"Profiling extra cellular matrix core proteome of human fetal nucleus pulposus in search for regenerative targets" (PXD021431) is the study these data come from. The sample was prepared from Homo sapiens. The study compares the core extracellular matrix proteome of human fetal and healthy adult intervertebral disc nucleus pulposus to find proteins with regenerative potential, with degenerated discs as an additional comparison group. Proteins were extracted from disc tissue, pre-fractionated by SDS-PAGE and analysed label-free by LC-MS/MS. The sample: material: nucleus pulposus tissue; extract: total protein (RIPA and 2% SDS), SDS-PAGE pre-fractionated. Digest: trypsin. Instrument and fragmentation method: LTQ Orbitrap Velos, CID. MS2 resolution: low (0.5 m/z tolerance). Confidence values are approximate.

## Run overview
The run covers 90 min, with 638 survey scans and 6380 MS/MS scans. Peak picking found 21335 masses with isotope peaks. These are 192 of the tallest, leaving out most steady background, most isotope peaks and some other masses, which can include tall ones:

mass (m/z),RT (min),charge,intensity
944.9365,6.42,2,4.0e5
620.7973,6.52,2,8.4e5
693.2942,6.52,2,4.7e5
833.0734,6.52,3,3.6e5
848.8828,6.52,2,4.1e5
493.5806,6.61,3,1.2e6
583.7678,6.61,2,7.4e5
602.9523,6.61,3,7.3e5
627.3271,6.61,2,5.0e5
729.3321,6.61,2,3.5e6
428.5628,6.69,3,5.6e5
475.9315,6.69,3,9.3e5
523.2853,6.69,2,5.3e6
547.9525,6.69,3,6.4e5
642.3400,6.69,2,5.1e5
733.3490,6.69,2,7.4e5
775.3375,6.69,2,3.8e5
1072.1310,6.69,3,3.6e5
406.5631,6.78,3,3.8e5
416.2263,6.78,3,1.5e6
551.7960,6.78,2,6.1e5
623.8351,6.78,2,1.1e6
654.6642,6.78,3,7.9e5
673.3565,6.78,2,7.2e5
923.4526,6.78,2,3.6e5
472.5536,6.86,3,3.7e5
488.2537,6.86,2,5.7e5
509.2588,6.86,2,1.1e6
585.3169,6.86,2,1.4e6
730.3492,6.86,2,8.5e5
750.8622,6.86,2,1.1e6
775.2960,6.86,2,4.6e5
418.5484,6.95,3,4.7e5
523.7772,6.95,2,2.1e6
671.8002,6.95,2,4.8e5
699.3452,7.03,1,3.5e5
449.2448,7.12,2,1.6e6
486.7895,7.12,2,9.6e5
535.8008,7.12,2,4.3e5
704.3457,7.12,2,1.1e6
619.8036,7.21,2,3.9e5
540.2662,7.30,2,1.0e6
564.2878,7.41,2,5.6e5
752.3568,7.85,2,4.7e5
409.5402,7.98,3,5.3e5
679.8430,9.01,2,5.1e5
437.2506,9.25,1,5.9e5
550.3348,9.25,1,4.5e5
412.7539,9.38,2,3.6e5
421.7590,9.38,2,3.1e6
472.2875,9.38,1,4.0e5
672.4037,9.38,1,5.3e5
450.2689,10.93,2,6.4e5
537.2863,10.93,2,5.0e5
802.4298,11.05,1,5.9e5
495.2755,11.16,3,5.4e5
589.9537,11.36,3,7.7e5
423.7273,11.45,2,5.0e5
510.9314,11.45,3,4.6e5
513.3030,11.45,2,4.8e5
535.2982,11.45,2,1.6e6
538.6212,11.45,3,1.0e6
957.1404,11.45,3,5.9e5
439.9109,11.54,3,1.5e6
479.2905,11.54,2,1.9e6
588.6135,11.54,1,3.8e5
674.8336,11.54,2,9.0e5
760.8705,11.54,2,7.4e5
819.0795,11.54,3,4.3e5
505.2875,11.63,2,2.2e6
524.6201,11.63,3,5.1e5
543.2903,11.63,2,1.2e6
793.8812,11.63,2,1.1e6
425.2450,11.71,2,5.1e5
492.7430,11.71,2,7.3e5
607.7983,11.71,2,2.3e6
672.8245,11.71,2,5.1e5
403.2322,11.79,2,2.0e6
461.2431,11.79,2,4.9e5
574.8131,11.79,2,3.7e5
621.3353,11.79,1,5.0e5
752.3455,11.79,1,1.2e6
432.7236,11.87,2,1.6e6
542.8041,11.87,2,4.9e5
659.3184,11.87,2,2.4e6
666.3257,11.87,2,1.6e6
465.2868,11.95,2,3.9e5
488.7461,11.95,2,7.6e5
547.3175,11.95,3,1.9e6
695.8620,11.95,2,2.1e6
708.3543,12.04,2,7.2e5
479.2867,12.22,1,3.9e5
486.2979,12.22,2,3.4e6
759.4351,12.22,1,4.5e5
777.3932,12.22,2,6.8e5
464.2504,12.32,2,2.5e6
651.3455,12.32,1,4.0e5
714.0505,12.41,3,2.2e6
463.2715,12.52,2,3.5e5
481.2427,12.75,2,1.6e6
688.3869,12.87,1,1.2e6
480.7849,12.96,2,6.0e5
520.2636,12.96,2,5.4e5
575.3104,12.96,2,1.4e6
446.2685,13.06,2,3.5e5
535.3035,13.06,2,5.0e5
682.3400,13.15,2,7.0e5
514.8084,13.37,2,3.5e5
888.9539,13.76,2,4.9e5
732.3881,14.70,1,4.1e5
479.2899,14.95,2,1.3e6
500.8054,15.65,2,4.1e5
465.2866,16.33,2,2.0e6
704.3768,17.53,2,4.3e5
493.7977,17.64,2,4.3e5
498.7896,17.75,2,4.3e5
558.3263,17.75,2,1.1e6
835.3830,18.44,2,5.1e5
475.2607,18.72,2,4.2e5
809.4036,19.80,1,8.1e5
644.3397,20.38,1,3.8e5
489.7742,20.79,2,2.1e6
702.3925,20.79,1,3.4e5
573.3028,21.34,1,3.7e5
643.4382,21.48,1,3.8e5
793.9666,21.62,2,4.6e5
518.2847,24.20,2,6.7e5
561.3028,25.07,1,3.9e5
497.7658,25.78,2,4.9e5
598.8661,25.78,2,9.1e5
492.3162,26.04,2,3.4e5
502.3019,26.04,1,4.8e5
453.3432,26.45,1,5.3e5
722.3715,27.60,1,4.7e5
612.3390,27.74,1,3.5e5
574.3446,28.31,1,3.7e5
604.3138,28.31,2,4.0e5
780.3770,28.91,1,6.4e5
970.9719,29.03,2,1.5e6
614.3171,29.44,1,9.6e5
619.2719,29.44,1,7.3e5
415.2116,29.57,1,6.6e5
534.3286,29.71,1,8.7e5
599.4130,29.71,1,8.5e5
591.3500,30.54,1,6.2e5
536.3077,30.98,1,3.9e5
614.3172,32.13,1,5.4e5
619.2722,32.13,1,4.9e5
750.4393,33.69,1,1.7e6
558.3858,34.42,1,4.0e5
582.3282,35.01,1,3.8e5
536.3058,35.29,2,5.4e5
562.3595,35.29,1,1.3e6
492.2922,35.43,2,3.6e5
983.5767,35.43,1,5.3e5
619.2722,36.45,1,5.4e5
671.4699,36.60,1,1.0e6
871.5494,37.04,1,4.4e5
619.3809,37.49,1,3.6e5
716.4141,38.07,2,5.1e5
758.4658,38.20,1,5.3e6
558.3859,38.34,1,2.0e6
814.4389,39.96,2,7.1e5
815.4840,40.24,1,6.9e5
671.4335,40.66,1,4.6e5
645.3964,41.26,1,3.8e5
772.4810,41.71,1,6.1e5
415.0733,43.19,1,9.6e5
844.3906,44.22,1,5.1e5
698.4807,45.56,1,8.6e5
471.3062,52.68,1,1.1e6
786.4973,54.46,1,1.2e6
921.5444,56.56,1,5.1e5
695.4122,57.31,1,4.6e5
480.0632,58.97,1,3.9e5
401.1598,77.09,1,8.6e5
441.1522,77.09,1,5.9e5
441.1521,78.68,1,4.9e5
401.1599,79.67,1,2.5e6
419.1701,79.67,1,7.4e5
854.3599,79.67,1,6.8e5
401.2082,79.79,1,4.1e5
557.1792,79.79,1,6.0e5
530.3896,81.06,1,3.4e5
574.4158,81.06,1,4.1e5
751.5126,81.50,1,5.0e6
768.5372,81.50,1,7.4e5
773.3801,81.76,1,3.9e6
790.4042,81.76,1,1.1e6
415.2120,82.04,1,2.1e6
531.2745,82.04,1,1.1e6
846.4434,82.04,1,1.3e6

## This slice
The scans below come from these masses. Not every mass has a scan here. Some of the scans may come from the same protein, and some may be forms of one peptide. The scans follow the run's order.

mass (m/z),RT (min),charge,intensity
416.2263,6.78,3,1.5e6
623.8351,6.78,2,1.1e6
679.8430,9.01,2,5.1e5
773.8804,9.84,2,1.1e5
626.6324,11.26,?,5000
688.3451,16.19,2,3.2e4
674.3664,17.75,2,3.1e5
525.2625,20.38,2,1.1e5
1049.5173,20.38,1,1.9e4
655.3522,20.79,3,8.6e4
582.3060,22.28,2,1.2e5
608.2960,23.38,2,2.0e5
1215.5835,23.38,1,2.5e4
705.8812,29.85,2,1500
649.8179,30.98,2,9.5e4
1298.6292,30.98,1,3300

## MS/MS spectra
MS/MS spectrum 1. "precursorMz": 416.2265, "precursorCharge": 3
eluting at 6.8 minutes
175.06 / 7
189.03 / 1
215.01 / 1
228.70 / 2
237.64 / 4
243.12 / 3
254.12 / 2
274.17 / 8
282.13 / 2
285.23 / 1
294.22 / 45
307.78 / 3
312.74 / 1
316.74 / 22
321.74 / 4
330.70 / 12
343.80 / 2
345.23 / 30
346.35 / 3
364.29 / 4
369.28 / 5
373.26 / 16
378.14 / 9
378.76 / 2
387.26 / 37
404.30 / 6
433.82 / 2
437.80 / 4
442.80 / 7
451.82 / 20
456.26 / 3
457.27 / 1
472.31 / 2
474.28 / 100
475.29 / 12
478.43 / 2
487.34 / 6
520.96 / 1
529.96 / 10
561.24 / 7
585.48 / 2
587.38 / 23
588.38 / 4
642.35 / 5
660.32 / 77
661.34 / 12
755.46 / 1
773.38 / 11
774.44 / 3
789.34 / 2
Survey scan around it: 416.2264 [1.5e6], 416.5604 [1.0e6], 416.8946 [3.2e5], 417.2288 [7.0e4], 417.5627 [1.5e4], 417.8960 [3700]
Best hit: STKDEVIEAVR
Confidence in the match: 99%
Other possibilities: none in contention
Protein: Collagen alpha-1(XIV) chain (COL14A1, Q05707)
Labelled peaks: 175.06 is y1 | 274.17 is y2 | 345.23 is y3 | 474.28 is y4 | 237.64 is y4(2+) | 587.38 is y5 | 294.22 is y5(2+) | 529.96 is y9(2+) | 561.24 is b5 | 660.32 is b6 | 330.70 is b6(2+) | 773.38 is b7 | 387.26 is b7(2+) | 451.82 is b8(2+) | 487.34 is b9(2+) | 456.26 is y4-H2O | 642.35 is b6-H2O | 321.74 is b6-H2O(2+) | 378.14 is b7-H2O(2+) | 442.80 is b8-H2O(2+) | 457.27 is y4-H2O isotope | 475.29 is y4 isotope | 588.38 is y5 isotope | 661.34 is b6 isotope | 774.44 is b7 isotope

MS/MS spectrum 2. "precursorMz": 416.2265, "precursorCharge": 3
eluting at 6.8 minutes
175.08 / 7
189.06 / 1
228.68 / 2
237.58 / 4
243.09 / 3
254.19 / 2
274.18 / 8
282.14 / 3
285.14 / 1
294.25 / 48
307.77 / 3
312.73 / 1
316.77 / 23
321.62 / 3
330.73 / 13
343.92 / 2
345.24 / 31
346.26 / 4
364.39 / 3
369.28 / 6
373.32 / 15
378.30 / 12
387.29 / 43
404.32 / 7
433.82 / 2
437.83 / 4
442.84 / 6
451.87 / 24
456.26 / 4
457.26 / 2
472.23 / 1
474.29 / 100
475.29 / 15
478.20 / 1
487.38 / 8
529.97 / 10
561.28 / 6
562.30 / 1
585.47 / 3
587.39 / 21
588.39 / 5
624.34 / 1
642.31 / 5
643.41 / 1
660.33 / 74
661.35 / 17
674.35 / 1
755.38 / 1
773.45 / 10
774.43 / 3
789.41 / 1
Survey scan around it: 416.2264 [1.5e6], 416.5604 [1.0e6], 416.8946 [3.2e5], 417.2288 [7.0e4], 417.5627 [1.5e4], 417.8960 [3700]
Same precursor as scan 1 and at about the same time. The peaks in common include that scan's b9(2+), y1, y2, y3, y4, y5, y5(2+) and y9(2+).
Best hit: STKDEVIEAVR
Confidence in the match: 99%
Other possibilities: none in contention
Protein: Collagen alpha-1(XIV) chain (COL14A1, Q05707)
Labelled peaks: 175.08 is y1 | 274.18 is y2 | 345.24 is y3 | 474.29 is y4 | 587.39 is y5 | 294.25 is y5(2+) | 529.97 is y9(2+) | 561.28 is b5 | 660.33 is b6 | 330.73 is b6(2+) | 773.45 is b7 | 387.29 is b7(2+) | 451.87 is b8(2+) | 487.38 is b9(2+) | 456.26 is y4-H2O | 642.31 is b6-H2O | 321.62 is b6-H2O(2+) | 378.30 is b7-H2O(2+) | 442.84 is b8-H2O(2+) | 475.29 is y4 isotope | 562.30 is b5 isotope | 588.39 is y5 isotope | 643.41 is b6-H2O isotope | 661.35 is b6 isotope | 774.43 is b7 isotope

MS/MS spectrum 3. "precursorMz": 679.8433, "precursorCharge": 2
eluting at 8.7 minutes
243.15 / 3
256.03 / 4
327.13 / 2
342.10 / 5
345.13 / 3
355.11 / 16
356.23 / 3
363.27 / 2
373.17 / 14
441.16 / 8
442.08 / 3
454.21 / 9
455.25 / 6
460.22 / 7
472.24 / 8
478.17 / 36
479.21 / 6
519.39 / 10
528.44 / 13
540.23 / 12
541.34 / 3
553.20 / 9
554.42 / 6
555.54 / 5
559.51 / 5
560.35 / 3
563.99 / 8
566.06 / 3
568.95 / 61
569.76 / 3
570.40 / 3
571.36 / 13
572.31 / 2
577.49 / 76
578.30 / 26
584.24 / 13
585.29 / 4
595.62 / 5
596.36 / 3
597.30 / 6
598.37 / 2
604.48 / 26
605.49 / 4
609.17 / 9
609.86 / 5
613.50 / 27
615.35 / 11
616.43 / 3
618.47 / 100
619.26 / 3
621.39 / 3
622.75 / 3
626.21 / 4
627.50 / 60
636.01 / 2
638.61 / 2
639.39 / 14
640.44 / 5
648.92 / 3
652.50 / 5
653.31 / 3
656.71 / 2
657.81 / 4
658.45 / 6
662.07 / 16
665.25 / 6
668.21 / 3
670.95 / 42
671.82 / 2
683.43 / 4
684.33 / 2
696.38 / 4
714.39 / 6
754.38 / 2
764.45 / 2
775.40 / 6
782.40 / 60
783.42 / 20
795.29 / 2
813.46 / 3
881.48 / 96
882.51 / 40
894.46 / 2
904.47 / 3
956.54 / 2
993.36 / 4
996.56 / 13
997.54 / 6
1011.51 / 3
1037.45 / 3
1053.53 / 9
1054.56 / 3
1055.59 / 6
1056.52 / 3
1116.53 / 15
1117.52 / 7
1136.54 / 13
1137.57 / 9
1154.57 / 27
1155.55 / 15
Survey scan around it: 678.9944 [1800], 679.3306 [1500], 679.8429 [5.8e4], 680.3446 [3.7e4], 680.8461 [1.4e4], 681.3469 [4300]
Best hit: GGKPDEVVVDGTVS
Confidence in the match: 99%
Other possibilities: none in contention
Protein: Collagen alpha-1(XIV) chain (COL14A1, Q05707)
Labelled peaks: 363.27 is y4 | 478.17 is y5 | 775.40 is y8 | 904.47 is y9 | 1116.53 is y11 | 243.15 is b3 | 455.25 is b5 | 584.24 is b6 | 683.43 is b7 | 782.40 is b8 | 881.48 is b9 | 996.56 is b10 | 1053.53 is b11 | 1154.57 is b12 | 627.50 is b13(2+) | 345.13 is y4-H2O | 460.22 is y5-H2O | 665.25 is b7-H2O | 764.45 is b8-H2O | 1136.54 is b12-H2O | 754.38 is a8 | 670.95 is precursor-H2O(2+) | 479.21 is y5 isotope | 585.29 is b6 isotope | 783.42 is b8 isotope | 882.51 is b9 isotope | 997.54 is b10 isotope | 1054.56 is b11 isotope | 1117.52 is y11 isotope | 1155.55 is b12 isotope

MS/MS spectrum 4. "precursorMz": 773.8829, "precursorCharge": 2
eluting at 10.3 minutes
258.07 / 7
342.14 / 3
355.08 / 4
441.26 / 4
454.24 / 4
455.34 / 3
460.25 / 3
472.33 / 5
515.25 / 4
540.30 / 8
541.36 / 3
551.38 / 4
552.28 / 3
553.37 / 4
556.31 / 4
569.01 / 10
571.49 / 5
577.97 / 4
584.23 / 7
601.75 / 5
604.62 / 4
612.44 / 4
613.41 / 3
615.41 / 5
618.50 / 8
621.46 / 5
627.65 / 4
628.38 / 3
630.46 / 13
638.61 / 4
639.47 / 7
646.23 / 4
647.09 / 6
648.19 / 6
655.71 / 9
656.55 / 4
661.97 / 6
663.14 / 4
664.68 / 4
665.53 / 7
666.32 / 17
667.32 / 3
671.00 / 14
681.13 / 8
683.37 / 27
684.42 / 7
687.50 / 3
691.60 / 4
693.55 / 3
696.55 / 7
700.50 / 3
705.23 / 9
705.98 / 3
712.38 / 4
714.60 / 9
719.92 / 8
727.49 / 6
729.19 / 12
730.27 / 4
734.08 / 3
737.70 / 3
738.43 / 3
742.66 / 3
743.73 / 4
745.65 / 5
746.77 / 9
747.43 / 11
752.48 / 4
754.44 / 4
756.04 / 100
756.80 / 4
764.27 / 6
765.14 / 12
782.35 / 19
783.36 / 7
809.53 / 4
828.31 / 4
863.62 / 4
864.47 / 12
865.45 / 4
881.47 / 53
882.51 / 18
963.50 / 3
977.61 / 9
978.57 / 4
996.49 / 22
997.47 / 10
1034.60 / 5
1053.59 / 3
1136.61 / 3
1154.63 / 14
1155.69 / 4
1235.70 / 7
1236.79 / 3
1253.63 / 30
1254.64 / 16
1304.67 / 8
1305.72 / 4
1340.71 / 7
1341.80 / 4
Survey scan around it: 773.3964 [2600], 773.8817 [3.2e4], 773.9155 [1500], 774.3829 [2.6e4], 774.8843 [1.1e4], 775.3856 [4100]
Compared with scan 3, the neutral mass is about 188.08 Da heavier. Recurring here: scan 3's b6, b7, b8, b9, b10, b11 and b12. Moved by the same mass: scan 3's y4 to 551.38 (y6 here), y8 to 963.50 (y10 here), y11 to 1304.67 (y13 here).
Best hit: GGKPDEVVVDGTVSST
Confidence in the match: 99%
Other possibilities: none in contention
Protein: Collagen alpha-1(XIV) chain (COL14A1, Q05707)
Labelled peaks: 551.38 is y6 | 864.47 is y9 | 963.50 is y10 | 1304.67 is y13 | 584.23 is b6 | 683.37 is b7 | 782.35 is b8 | 881.47 is b9 | 996.49 is b10 | 1053.59 is b11 | 1154.63 is b12 | 1253.63 is b13 | 1340.71 is b14 | 671.00 is b14(2+) | 714.60 is b15(2+) | 747.43 is y8-H2O | 1136.61 is b12-H2O | 1235.70 is b13-H2O | 556.31 is a6 | 754.44 is a8 | 666.32 is y7 or b7-NH3 | 765.14 is precursor-H2O(2+) | 684.42 is b7 isotope | 783.36 is b8 isotope | 865.45 is y9 isotope | 882.51 is b9 isotope | 997.47 is b10 isotope | 1155.69 is b12 isotope | 1236.79 is b13-H2O isotope | 1254.64 is b13 isotope | 1305.72 is y13 isotope | 1341.80 is b14 isotope

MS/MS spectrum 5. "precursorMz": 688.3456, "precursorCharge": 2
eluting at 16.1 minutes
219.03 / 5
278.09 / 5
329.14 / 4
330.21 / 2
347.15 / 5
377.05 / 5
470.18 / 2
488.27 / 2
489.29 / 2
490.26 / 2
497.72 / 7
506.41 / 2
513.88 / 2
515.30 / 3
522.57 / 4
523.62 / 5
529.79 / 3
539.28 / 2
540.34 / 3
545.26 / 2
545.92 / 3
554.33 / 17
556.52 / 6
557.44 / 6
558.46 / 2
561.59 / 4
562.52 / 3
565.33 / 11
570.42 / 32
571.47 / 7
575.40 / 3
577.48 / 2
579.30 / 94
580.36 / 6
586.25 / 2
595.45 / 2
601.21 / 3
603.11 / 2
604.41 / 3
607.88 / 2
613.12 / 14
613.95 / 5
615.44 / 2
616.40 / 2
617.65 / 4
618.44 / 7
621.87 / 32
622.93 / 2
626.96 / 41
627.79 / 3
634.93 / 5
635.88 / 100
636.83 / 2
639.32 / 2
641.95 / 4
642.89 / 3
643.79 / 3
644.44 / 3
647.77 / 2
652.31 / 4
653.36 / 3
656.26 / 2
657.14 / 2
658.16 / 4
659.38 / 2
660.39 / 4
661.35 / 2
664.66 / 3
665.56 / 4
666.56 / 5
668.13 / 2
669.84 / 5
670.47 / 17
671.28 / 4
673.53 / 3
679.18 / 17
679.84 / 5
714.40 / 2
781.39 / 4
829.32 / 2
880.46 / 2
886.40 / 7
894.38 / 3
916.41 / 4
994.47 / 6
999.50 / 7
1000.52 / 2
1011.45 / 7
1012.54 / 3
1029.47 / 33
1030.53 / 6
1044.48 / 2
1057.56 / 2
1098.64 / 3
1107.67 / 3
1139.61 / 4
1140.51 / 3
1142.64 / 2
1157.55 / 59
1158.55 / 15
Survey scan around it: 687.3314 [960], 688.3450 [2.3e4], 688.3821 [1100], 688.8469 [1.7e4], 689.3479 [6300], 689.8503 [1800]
Best hit: YNVISHDSIQIS
Confidence in the match: 99%
Other possibilities: none in contention
Protein: Collagen alpha-1(XIV) chain (COL14A1, Q05707)
Labelled peaks: 219.03 is y2 | 347.15 is y3 | 886.40 is y8 | 999.50 is y9 | 1098.64 is y10 | 278.09 is b2 | 377.05 is b3 | 714.40 is b6 | 829.32 is b7 | 916.41 is b8 | 1029.47 is b9 | 1157.55 is b10 | 579.30 is b10(2+) | 635.88 is b11(2+) | 329.14 is y3-H2O | 781.39 is y7-H2O | 1011.45 is b9-H2O | 1139.61 is b10-H2O | 679.18 is precursor-H2O(2+) | 1000.52 is y9 isotope | 1030.53 is b9 isotope | 1158.55 is b10 isotope

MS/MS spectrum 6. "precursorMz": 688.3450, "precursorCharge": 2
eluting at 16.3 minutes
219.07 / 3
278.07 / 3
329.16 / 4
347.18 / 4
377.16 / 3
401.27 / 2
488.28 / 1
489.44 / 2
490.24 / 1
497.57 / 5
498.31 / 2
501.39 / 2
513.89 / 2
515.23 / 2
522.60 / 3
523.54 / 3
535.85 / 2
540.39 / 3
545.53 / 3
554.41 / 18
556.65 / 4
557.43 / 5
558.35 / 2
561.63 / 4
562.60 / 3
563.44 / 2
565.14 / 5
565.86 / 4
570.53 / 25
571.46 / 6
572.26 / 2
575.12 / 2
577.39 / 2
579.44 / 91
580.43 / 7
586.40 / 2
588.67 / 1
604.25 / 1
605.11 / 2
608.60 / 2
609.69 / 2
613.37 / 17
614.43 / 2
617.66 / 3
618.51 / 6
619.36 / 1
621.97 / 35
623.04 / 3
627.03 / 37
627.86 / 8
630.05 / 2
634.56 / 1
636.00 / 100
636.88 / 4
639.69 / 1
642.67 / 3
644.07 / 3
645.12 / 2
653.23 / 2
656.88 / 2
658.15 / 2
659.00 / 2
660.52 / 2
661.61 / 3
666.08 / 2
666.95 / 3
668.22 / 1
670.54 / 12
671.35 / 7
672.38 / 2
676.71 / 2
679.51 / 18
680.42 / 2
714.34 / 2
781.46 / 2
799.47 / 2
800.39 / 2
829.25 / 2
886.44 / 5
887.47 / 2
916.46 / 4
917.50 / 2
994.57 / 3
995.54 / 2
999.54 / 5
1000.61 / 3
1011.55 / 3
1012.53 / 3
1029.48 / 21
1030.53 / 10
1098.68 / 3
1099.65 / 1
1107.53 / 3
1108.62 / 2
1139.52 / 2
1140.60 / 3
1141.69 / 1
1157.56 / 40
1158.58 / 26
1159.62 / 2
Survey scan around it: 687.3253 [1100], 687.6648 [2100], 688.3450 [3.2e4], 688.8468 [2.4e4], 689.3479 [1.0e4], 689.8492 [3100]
Same precursor as scan 5 and at about the same time. Recurring here: that scan's b10, b10(2+), b11(2+), y2, y3, y8, y9 and y10.
Best hit: YNVISHDSIQIS
Confidence in the match: 99%
Other possibilities: none in contention
Protein: Collagen alpha-1(XIV) chain (COL14A1, Q05707)
Labelled peaks: 219.07 is y2 | 347.18 is y3 | 886.44 is y8 | 999.54 is y9 | 1098.68 is y10 | 278.07 is b2 | 377.16 is b3 | 916.46 is b8 | 1029.48 is b9 | 1157.56 is b10 | 579.44 is b10(2+) | 636.00 is b11(2+) | 329.16 is y3-H2O | 1011.55 is b9-H2O | 1139.52 is b10-H2O | 1140.60 is b10-NH3 | 570.53 is b10-H2O(2+) | 627.03 is b11-H2O(2+) | 679.51 is precursor-H2O(2+) | 887.47 is y8 isotope | 917.50 is b8 isotope | 1000.61 is y9 isotope | 1030.53 is b9 isotope | 1099.65 is y10 isotope | 1141.69 is b10-NH3 isotope | 1158.58 is b10 isotope

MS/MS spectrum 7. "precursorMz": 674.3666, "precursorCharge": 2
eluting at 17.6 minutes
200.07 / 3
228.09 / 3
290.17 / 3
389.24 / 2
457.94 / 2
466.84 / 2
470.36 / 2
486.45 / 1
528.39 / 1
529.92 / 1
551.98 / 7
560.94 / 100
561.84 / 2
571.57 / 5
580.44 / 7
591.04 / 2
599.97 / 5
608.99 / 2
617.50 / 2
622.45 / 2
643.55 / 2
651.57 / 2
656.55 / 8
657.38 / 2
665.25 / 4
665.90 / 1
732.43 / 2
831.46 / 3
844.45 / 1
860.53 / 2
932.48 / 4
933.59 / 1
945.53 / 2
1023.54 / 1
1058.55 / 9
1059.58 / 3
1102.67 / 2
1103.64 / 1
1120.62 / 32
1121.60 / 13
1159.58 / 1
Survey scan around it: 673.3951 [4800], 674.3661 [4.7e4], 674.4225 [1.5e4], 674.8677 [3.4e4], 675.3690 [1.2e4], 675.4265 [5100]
Best hit: NLPYKGGNTLTGL
Confidence in the match: 99%
Other possibilities: none in contention
Protein: Collagen alpha-1(XIV) chain (COL14A1, Q05707)
Labelled peaks: 290.17 is y3 | 1120.62 is y11 | 560.94 is y11(2+) | 617.50 is y12(2+) | 228.09 is b2 | 844.45 is b8 | 945.53 is b9 | 1058.55 is b10 | 1159.58 is b11 | 580.44 is b11(2+) | 1102.67 is y11-H2O | 551.98 is y11-H2O(2+) | 200.07 is a2 | 665.25 is precursor-H2O(2+) | 1059.58 is b10 isotope | 1121.60 is y11 isotope

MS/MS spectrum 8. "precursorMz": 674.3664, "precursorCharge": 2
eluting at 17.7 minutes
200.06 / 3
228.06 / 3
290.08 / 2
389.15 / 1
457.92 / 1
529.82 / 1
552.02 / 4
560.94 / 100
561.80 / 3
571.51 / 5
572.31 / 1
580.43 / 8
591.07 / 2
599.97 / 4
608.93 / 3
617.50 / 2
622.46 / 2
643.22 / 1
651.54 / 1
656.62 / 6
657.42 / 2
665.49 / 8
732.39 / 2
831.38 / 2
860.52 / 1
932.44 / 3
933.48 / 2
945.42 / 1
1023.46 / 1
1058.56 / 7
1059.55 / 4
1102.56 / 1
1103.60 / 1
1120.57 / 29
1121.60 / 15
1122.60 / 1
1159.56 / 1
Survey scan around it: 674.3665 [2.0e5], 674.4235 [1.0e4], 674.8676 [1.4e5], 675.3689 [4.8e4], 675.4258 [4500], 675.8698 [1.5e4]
The same precursor as scan 7 and at about the same time. Recurring here: that scan's b9, b10, b11, b11(2+), y3, y11, y11(2+) and y12(2+).
Best hit: NLPYKGGNTLTGL
Confidence in the match: 99%
Other possibilities: none in contention
Protein: Collagen alpha-1(XIV) chain (COL14A1, Q05707)
Labelled peaks: 290.08 is y3 | 1120.57 is y11 | 560.94 is y11(2+) | 617.50 is y12(2+) | 228.06 is b2 | 945.42 is b9 | 1058.56 is b10 | 1159.56 is b11 | 580.43 is b11(2+) | 1102.56 is y11-H2O | 200.06 is a2 | 665.49 is precursor-H2O(2+) | 1059.55 is b10 isotope | 1121.60 is y11 isotope

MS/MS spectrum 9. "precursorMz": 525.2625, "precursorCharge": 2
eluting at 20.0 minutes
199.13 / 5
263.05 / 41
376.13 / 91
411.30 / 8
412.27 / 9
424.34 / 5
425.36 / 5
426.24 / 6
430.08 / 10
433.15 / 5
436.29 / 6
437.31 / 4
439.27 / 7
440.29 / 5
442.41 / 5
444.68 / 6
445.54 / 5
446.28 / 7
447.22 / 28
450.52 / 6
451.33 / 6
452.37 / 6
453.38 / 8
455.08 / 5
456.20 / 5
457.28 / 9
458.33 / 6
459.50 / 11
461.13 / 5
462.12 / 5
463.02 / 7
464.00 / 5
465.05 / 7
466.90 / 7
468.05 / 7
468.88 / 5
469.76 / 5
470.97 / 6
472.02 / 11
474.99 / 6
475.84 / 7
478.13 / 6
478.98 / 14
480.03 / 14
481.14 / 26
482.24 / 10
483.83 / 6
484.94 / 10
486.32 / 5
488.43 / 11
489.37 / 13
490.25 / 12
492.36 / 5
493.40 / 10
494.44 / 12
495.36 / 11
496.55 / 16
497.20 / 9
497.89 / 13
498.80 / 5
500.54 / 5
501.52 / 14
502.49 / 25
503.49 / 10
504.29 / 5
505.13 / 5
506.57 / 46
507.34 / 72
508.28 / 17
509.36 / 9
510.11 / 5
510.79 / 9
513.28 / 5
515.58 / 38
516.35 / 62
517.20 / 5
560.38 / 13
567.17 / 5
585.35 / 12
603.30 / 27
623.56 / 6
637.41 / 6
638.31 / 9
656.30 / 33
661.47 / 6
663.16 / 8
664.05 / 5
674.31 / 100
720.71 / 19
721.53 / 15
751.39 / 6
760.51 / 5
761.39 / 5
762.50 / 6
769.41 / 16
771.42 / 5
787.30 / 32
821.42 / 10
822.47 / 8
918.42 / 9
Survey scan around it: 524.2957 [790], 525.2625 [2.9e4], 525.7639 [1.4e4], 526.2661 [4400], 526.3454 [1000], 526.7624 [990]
Best hit: GTETTLALPM[Oxidation]
Confidence in the match: 90%
Other possibilities: GTETTLALP[Oxidation]M, 10%
Protein: Collagen alpha-1(XIV) chain (COL14A1, Q05707)
Labelled peaks, taking the likeliest candidate: 263.05 is y2 | 376.13 is y3 | 447.22 is y4 | 560.38 is y5 | 603.30 is b6 | 674.31 is b7 | 787.30 is b8 | 585.35 is b6-H2O | 656.30 is b7-H2O | 769.41 is b8-H2O | 516.35 is precursor-H2O(2+)

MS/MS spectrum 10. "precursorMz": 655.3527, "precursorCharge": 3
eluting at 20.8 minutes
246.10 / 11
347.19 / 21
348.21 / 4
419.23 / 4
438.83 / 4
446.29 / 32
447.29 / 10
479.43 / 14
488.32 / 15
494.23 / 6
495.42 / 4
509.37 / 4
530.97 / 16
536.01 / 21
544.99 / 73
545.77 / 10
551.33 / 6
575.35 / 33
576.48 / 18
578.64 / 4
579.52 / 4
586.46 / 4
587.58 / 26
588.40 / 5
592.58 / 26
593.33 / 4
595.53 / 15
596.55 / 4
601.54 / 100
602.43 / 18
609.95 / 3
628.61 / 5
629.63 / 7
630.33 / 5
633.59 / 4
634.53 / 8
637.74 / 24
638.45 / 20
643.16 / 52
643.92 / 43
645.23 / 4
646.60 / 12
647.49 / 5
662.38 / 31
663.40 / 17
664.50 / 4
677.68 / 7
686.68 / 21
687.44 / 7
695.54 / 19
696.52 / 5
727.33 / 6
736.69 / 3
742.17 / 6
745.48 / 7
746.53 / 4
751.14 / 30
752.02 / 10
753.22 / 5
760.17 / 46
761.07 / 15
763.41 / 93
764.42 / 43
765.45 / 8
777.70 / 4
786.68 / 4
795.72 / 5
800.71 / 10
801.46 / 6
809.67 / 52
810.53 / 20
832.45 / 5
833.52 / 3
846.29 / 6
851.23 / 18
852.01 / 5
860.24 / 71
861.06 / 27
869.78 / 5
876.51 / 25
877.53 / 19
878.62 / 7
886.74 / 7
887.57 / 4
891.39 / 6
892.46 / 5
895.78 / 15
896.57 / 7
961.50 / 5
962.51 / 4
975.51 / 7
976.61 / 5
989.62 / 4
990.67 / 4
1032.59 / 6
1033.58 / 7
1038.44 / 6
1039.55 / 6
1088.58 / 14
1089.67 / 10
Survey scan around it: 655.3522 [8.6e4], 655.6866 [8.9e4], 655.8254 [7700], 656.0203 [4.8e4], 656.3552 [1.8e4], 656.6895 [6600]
Best hit: AHAITGPPTELITSEVTAR
Confidence in the match: 99%
Other possibilities: none in contention
Protein: Collagen alpha-1(XIV) chain (COL14A1, Q05707)
Labelled peaks: 246.10 is y2 | 347.19 is y3 | 446.29 is y4 | 575.35 is y5 | 662.38 is y6 | 763.41 is y7 | 876.51 is y8 | 989.62 is y9 | 494.23 is b5 | 551.33 is b6 | 975.51 is b10 | 488.32 is b10(2+) | 1088.58 is b11 | 544.99 is b11(2+) | 601.54 is b12(2+) | 695.54 is b14(2+) | 760.17 is b15(2+) | 809.67 is b16(2+) | 860.24 is b17(2+) | 895.78 is b18(2+) | 630.33 is b7-H2O | 479.43 is b10-H2O(2+) | 536.01 is b11-H2O(2+) | 592.58 is b12-H2O(2+) | 751.14 is b15-H2O(2+) | 447.29 is y4 isotope | 663.40 is y6 isotope | 764.42 is y7 isotope | 976.61 is b10 isotope | 1089.67 is b11 isotope

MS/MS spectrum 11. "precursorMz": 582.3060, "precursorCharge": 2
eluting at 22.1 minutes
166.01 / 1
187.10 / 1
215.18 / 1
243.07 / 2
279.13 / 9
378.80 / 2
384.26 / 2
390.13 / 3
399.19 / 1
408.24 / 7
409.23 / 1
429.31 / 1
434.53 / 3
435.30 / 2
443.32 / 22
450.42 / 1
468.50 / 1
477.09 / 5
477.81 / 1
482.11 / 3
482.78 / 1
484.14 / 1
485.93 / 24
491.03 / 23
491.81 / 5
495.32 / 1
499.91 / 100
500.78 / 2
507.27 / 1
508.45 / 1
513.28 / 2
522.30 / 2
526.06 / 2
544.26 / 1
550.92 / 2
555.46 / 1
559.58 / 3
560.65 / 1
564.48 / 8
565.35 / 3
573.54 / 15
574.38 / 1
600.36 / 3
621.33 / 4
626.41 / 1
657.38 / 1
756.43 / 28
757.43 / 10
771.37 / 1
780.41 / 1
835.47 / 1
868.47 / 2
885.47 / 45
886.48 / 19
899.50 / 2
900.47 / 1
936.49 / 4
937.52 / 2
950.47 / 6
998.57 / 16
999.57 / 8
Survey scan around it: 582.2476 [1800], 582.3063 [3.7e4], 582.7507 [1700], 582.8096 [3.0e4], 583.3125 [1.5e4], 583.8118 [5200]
Best hit: NLRESGVELF
Confidence in the match: 99%
Other possibilities: none in contention
Protein: Collagen alpha-1(XIV) chain (COL14A1, Q05707)
Labelled peaks: 279.13 is y2 | 408.24 is y3 | 564.48 is y5 | 936.49 is y8 | 384.26 is b3 | 513.28 is b4 | 600.36 is b5 | 756.43 is b7 | 885.47 is b8 | 443.32 is b8(2+) | 998.57 is b9 | 499.91 is b9(2+) | 491.03 is b9-H2O(2+) | 573.54 is precursor-H2O(2+) | 409.23 is y3 isotope | 565.35 is y5 isotope | 757.43 is b7 isotope | 886.48 is b8 isotope | 937.52 is y8 isotope | 999.57 is b9 isotope

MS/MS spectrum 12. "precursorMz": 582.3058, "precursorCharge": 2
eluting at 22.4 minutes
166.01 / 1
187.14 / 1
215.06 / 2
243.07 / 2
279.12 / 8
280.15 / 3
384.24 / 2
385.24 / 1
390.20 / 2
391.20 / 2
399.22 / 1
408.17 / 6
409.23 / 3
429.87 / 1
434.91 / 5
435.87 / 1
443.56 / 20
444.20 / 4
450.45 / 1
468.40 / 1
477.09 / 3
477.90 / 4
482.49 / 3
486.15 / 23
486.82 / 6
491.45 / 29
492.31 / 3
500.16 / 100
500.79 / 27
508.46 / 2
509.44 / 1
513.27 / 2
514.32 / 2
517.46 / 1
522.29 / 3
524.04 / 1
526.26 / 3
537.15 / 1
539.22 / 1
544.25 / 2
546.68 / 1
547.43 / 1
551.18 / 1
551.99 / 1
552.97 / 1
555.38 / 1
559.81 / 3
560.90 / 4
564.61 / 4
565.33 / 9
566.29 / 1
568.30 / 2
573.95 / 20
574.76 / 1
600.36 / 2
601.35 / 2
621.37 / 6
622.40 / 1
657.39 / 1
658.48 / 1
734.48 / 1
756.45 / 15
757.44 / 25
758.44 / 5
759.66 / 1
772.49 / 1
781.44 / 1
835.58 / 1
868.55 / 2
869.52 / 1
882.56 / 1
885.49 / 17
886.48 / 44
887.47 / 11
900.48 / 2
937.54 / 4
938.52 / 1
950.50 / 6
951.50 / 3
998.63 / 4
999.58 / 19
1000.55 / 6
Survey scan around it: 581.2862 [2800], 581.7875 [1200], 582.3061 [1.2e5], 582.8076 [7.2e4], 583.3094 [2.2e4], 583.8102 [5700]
Same precursor as scan 11 and at about the same time. Shared peaks include that scan's b4, b7, b8, b8(2+), b9, b9(2+), y2 and y3.
Best hit: NLRESGVELF
Confidence in the match: 99%
Other possibilities: none in contention
Protein: Collagen alpha-1(XIV) chain (COL14A1, Q05707)
Labelled peaks: 279.12 is y2 | 408.17 is y3 | 513.27 is b4 | 756.45 is b7 | 885.49 is b8 | 443.56 is b8(2+) | 998.63 is b9 | 500.16 is b9(2+) | 390.20 is y3-H2O

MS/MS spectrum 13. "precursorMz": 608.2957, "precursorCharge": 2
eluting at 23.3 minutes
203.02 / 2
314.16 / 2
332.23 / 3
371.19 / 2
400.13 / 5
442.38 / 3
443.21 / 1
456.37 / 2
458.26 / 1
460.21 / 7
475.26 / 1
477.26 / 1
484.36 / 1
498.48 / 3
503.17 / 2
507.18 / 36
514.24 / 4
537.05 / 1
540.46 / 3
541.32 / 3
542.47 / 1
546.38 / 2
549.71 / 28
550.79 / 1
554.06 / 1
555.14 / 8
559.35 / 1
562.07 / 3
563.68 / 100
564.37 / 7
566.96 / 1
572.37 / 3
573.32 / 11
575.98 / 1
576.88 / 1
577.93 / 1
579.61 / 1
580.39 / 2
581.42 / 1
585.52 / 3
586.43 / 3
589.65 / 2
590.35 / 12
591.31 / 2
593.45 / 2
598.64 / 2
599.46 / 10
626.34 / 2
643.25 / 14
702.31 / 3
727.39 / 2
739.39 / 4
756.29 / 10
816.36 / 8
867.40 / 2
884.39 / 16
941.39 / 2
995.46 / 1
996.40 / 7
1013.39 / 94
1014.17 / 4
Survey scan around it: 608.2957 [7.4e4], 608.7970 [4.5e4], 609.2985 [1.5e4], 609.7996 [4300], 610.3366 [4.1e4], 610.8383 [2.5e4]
Best hit: NADVNELQEIA
Confidence in the match: 99%
Other possibilities: none in contention
Protein: Collagen alpha-1(XIV) chain (COL14A1, Q05707)
Labelled peaks: 332.23 is y3 | 460.21 is y4 | 573.32 is y5 | 702.31 is y6 | 816.36 is y7 | 400.13 is b4 | 514.24 is b5 | 643.25 is b6 | 756.29 is b7 | 884.39 is b8 | 1013.39 is b9 | 626.34 is b6-NH3 | 739.39 is b7-NH3 | 867.40 is b8-NH3 | 996.40 is b9-NH3 | 599.46 is precursor-H2O(2+)

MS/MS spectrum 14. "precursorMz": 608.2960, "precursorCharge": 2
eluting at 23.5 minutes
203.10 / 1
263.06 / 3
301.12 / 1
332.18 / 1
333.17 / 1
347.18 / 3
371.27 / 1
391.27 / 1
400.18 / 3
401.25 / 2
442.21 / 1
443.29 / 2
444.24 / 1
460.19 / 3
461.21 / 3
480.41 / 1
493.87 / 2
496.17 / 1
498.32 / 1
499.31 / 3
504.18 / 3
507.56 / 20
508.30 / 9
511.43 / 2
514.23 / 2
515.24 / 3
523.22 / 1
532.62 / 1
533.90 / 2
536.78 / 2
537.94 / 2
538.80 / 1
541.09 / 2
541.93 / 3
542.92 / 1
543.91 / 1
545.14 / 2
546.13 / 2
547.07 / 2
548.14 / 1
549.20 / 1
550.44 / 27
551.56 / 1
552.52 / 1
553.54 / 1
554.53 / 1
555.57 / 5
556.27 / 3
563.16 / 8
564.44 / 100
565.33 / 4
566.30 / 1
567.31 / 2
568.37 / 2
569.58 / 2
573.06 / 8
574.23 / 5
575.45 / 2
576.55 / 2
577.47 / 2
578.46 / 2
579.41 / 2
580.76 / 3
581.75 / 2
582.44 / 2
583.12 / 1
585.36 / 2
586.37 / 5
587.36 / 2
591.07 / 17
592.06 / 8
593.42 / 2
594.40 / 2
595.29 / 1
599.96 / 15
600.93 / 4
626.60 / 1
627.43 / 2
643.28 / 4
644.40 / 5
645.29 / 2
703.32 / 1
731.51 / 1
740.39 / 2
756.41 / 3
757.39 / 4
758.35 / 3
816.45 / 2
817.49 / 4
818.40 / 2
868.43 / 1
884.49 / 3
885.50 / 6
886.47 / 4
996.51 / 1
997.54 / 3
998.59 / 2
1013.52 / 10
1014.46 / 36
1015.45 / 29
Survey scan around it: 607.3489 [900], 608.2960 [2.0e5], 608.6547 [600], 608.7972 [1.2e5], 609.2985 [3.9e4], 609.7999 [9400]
Same precursor as scan 13 and at about the same time. Recurring here: that scan's b4, b6, b7, b8, b9, y4, y5 and y7.
Best hit: NADVNELQEIA
Confidence in the match: 90%
Other possibilities: none in contention
Protein: Collagen alpha-1(XIV) chain (COL14A1, Q05707)
Labelled peaks: 460.19 is y4 | 573.06 is y5 | 816.45 is y7 | 400.18 is b4 | 643.28 is b6 | 756.41 is b7 | 884.49 is b8 | 1013.52 is b9 | 556.27 is y5-NH3

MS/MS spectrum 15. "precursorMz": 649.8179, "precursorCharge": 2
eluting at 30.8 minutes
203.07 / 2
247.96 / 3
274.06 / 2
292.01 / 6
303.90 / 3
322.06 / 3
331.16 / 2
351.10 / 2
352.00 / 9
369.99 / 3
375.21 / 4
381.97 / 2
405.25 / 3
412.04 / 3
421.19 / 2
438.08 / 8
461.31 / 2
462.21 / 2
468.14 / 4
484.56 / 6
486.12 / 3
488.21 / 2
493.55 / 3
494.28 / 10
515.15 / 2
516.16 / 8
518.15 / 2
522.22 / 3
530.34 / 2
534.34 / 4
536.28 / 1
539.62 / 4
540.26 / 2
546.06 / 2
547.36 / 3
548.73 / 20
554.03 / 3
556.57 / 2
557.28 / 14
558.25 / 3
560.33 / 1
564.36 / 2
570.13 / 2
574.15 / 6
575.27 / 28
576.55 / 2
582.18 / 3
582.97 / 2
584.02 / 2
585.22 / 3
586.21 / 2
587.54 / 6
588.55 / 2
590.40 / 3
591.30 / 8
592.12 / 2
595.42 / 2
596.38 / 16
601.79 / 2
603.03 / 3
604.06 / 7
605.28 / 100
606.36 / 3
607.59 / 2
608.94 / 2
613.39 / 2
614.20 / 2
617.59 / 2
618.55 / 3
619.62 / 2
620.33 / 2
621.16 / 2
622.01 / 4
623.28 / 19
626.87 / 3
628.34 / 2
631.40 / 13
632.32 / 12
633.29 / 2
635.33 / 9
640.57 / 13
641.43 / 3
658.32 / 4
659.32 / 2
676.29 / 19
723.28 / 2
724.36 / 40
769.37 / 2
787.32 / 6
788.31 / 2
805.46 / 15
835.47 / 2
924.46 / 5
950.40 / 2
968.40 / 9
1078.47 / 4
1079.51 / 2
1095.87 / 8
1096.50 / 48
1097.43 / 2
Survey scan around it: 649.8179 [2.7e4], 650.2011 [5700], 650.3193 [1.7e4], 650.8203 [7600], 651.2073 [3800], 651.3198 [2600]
Best hit: NLM[Oxidation]SLTEYQIA
Confidence in the match: 99%
Other possibilities: none in contention
Protein: Collagen alpha-1(XIV) chain (COL14A1, Q05707)
Labelled peaks: 203.07 is y2 | 331.16 is y3 | 494.28 is y4 | 623.28 is y5 | 724.36 is y6 | 924.46 is y8 | 375.21 is b3 | 575.27 is b5 | 676.29 is b6 | 805.46 is b7 | 968.40 is b8 | 1096.50 is b9 | 605.28 is y5-H2O | 557.28 is b5-H2O | 658.32 is b6-H2O | 787.32 is b7-H2O | 1078.47 is b9-H2O | 640.57 is precursor-H2O(2+) | 1097.43 is b9 isotope

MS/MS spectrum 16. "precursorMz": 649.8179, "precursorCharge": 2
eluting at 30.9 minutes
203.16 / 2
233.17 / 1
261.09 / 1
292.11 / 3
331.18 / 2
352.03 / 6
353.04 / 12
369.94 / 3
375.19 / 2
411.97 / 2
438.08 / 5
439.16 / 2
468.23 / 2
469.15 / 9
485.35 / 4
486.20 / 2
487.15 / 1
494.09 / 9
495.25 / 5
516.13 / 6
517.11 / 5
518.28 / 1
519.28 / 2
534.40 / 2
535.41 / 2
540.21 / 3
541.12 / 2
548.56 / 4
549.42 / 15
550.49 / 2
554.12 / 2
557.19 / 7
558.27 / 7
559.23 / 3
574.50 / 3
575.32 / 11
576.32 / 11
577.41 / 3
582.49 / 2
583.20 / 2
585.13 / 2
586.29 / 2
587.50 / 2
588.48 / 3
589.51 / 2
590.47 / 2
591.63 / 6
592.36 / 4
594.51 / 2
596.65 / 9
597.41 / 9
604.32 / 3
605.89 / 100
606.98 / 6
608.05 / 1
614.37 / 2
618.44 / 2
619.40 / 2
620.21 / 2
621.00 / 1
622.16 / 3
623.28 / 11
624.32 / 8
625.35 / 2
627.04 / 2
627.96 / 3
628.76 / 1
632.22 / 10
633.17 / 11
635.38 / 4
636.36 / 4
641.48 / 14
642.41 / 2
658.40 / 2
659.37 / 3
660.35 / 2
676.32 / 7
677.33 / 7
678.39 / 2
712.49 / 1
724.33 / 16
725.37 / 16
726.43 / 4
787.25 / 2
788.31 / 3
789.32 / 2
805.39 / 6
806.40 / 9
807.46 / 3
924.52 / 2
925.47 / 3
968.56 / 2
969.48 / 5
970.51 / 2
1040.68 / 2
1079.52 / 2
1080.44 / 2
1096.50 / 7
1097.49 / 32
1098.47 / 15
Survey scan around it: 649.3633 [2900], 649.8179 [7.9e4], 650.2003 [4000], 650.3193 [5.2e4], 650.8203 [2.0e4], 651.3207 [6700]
The same precursor as scan 15 and at about the same time. Shared peaks include scan 15's b5, b6, b7, b8, b9, y4, y5 and y6.
Best hit: NLM[Oxidation]SLTEYQIA
Confidence in the match: 99%
Other possibilities: none in contention
Protein: Collagen alpha-1(XIV) chain (COL14A1, Q05707)
Labelled peaks: 494.09 is y4 | 623.28 is y5 | 724.33 is y6 | 575.32 is b5 | 676.32 is b6 | 805.39 is b7 | 968.56 is b8 | 1096.50 is b9 | 557.19 is b5-H2O | 558.27 is b5-NH3 | 659.37 is b6-NH3 | 788.31 is b7-NH3 | 1079.52 is b9-NH3 | 1080.44 is b9-NH3 isotope

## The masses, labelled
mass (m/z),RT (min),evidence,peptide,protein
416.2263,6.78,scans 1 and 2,STKDEVIEAVR,COL14A1
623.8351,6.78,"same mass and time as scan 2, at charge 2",STKDEVIEAVR,COL14A1
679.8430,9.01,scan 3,GGKPDEVVVDGTVS,COL14A1
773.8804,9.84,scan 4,GGKPDEVVVDGTVSST,COL14A1
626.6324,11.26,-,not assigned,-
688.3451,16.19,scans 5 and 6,YNVISHDSIQIS,COL14A1
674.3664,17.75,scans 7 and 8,NLPYKGGNTLTGL,COL14A1
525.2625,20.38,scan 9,GTETTLALPM[Oxidation] (site uncertain),COL14A1
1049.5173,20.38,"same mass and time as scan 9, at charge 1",GTETTLALPM[Oxidation] (site uncertain),COL14A1
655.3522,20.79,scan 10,AHAITGPPTELITSEVTAR,COL14A1
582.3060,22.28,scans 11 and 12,NLRESGVELF,COL14A1
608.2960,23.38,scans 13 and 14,NADVNELQEIA,COL14A1
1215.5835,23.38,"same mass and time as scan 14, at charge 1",NADVNELQEIA,COL14A1
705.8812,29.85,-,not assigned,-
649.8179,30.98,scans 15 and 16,NLM[Oxidation]SLTEYQIA,COL14A1
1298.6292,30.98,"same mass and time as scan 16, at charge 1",NLM[Oxidation]SLTEYQIA,COL14A1

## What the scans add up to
- Scans 1, 2, 3, 4, 5, 6, 7, 8, 9, 10, 11, 12, 13, 14, 15 and 16: 10 peptides of Collagen alpha-1(XIV) chain (COL14A1, Q05707). These scans cover residues 38-49, 216-239, 281-290, 296-306, 349-367, 392-407, 411-421 and 436-445 of its 1796 residues.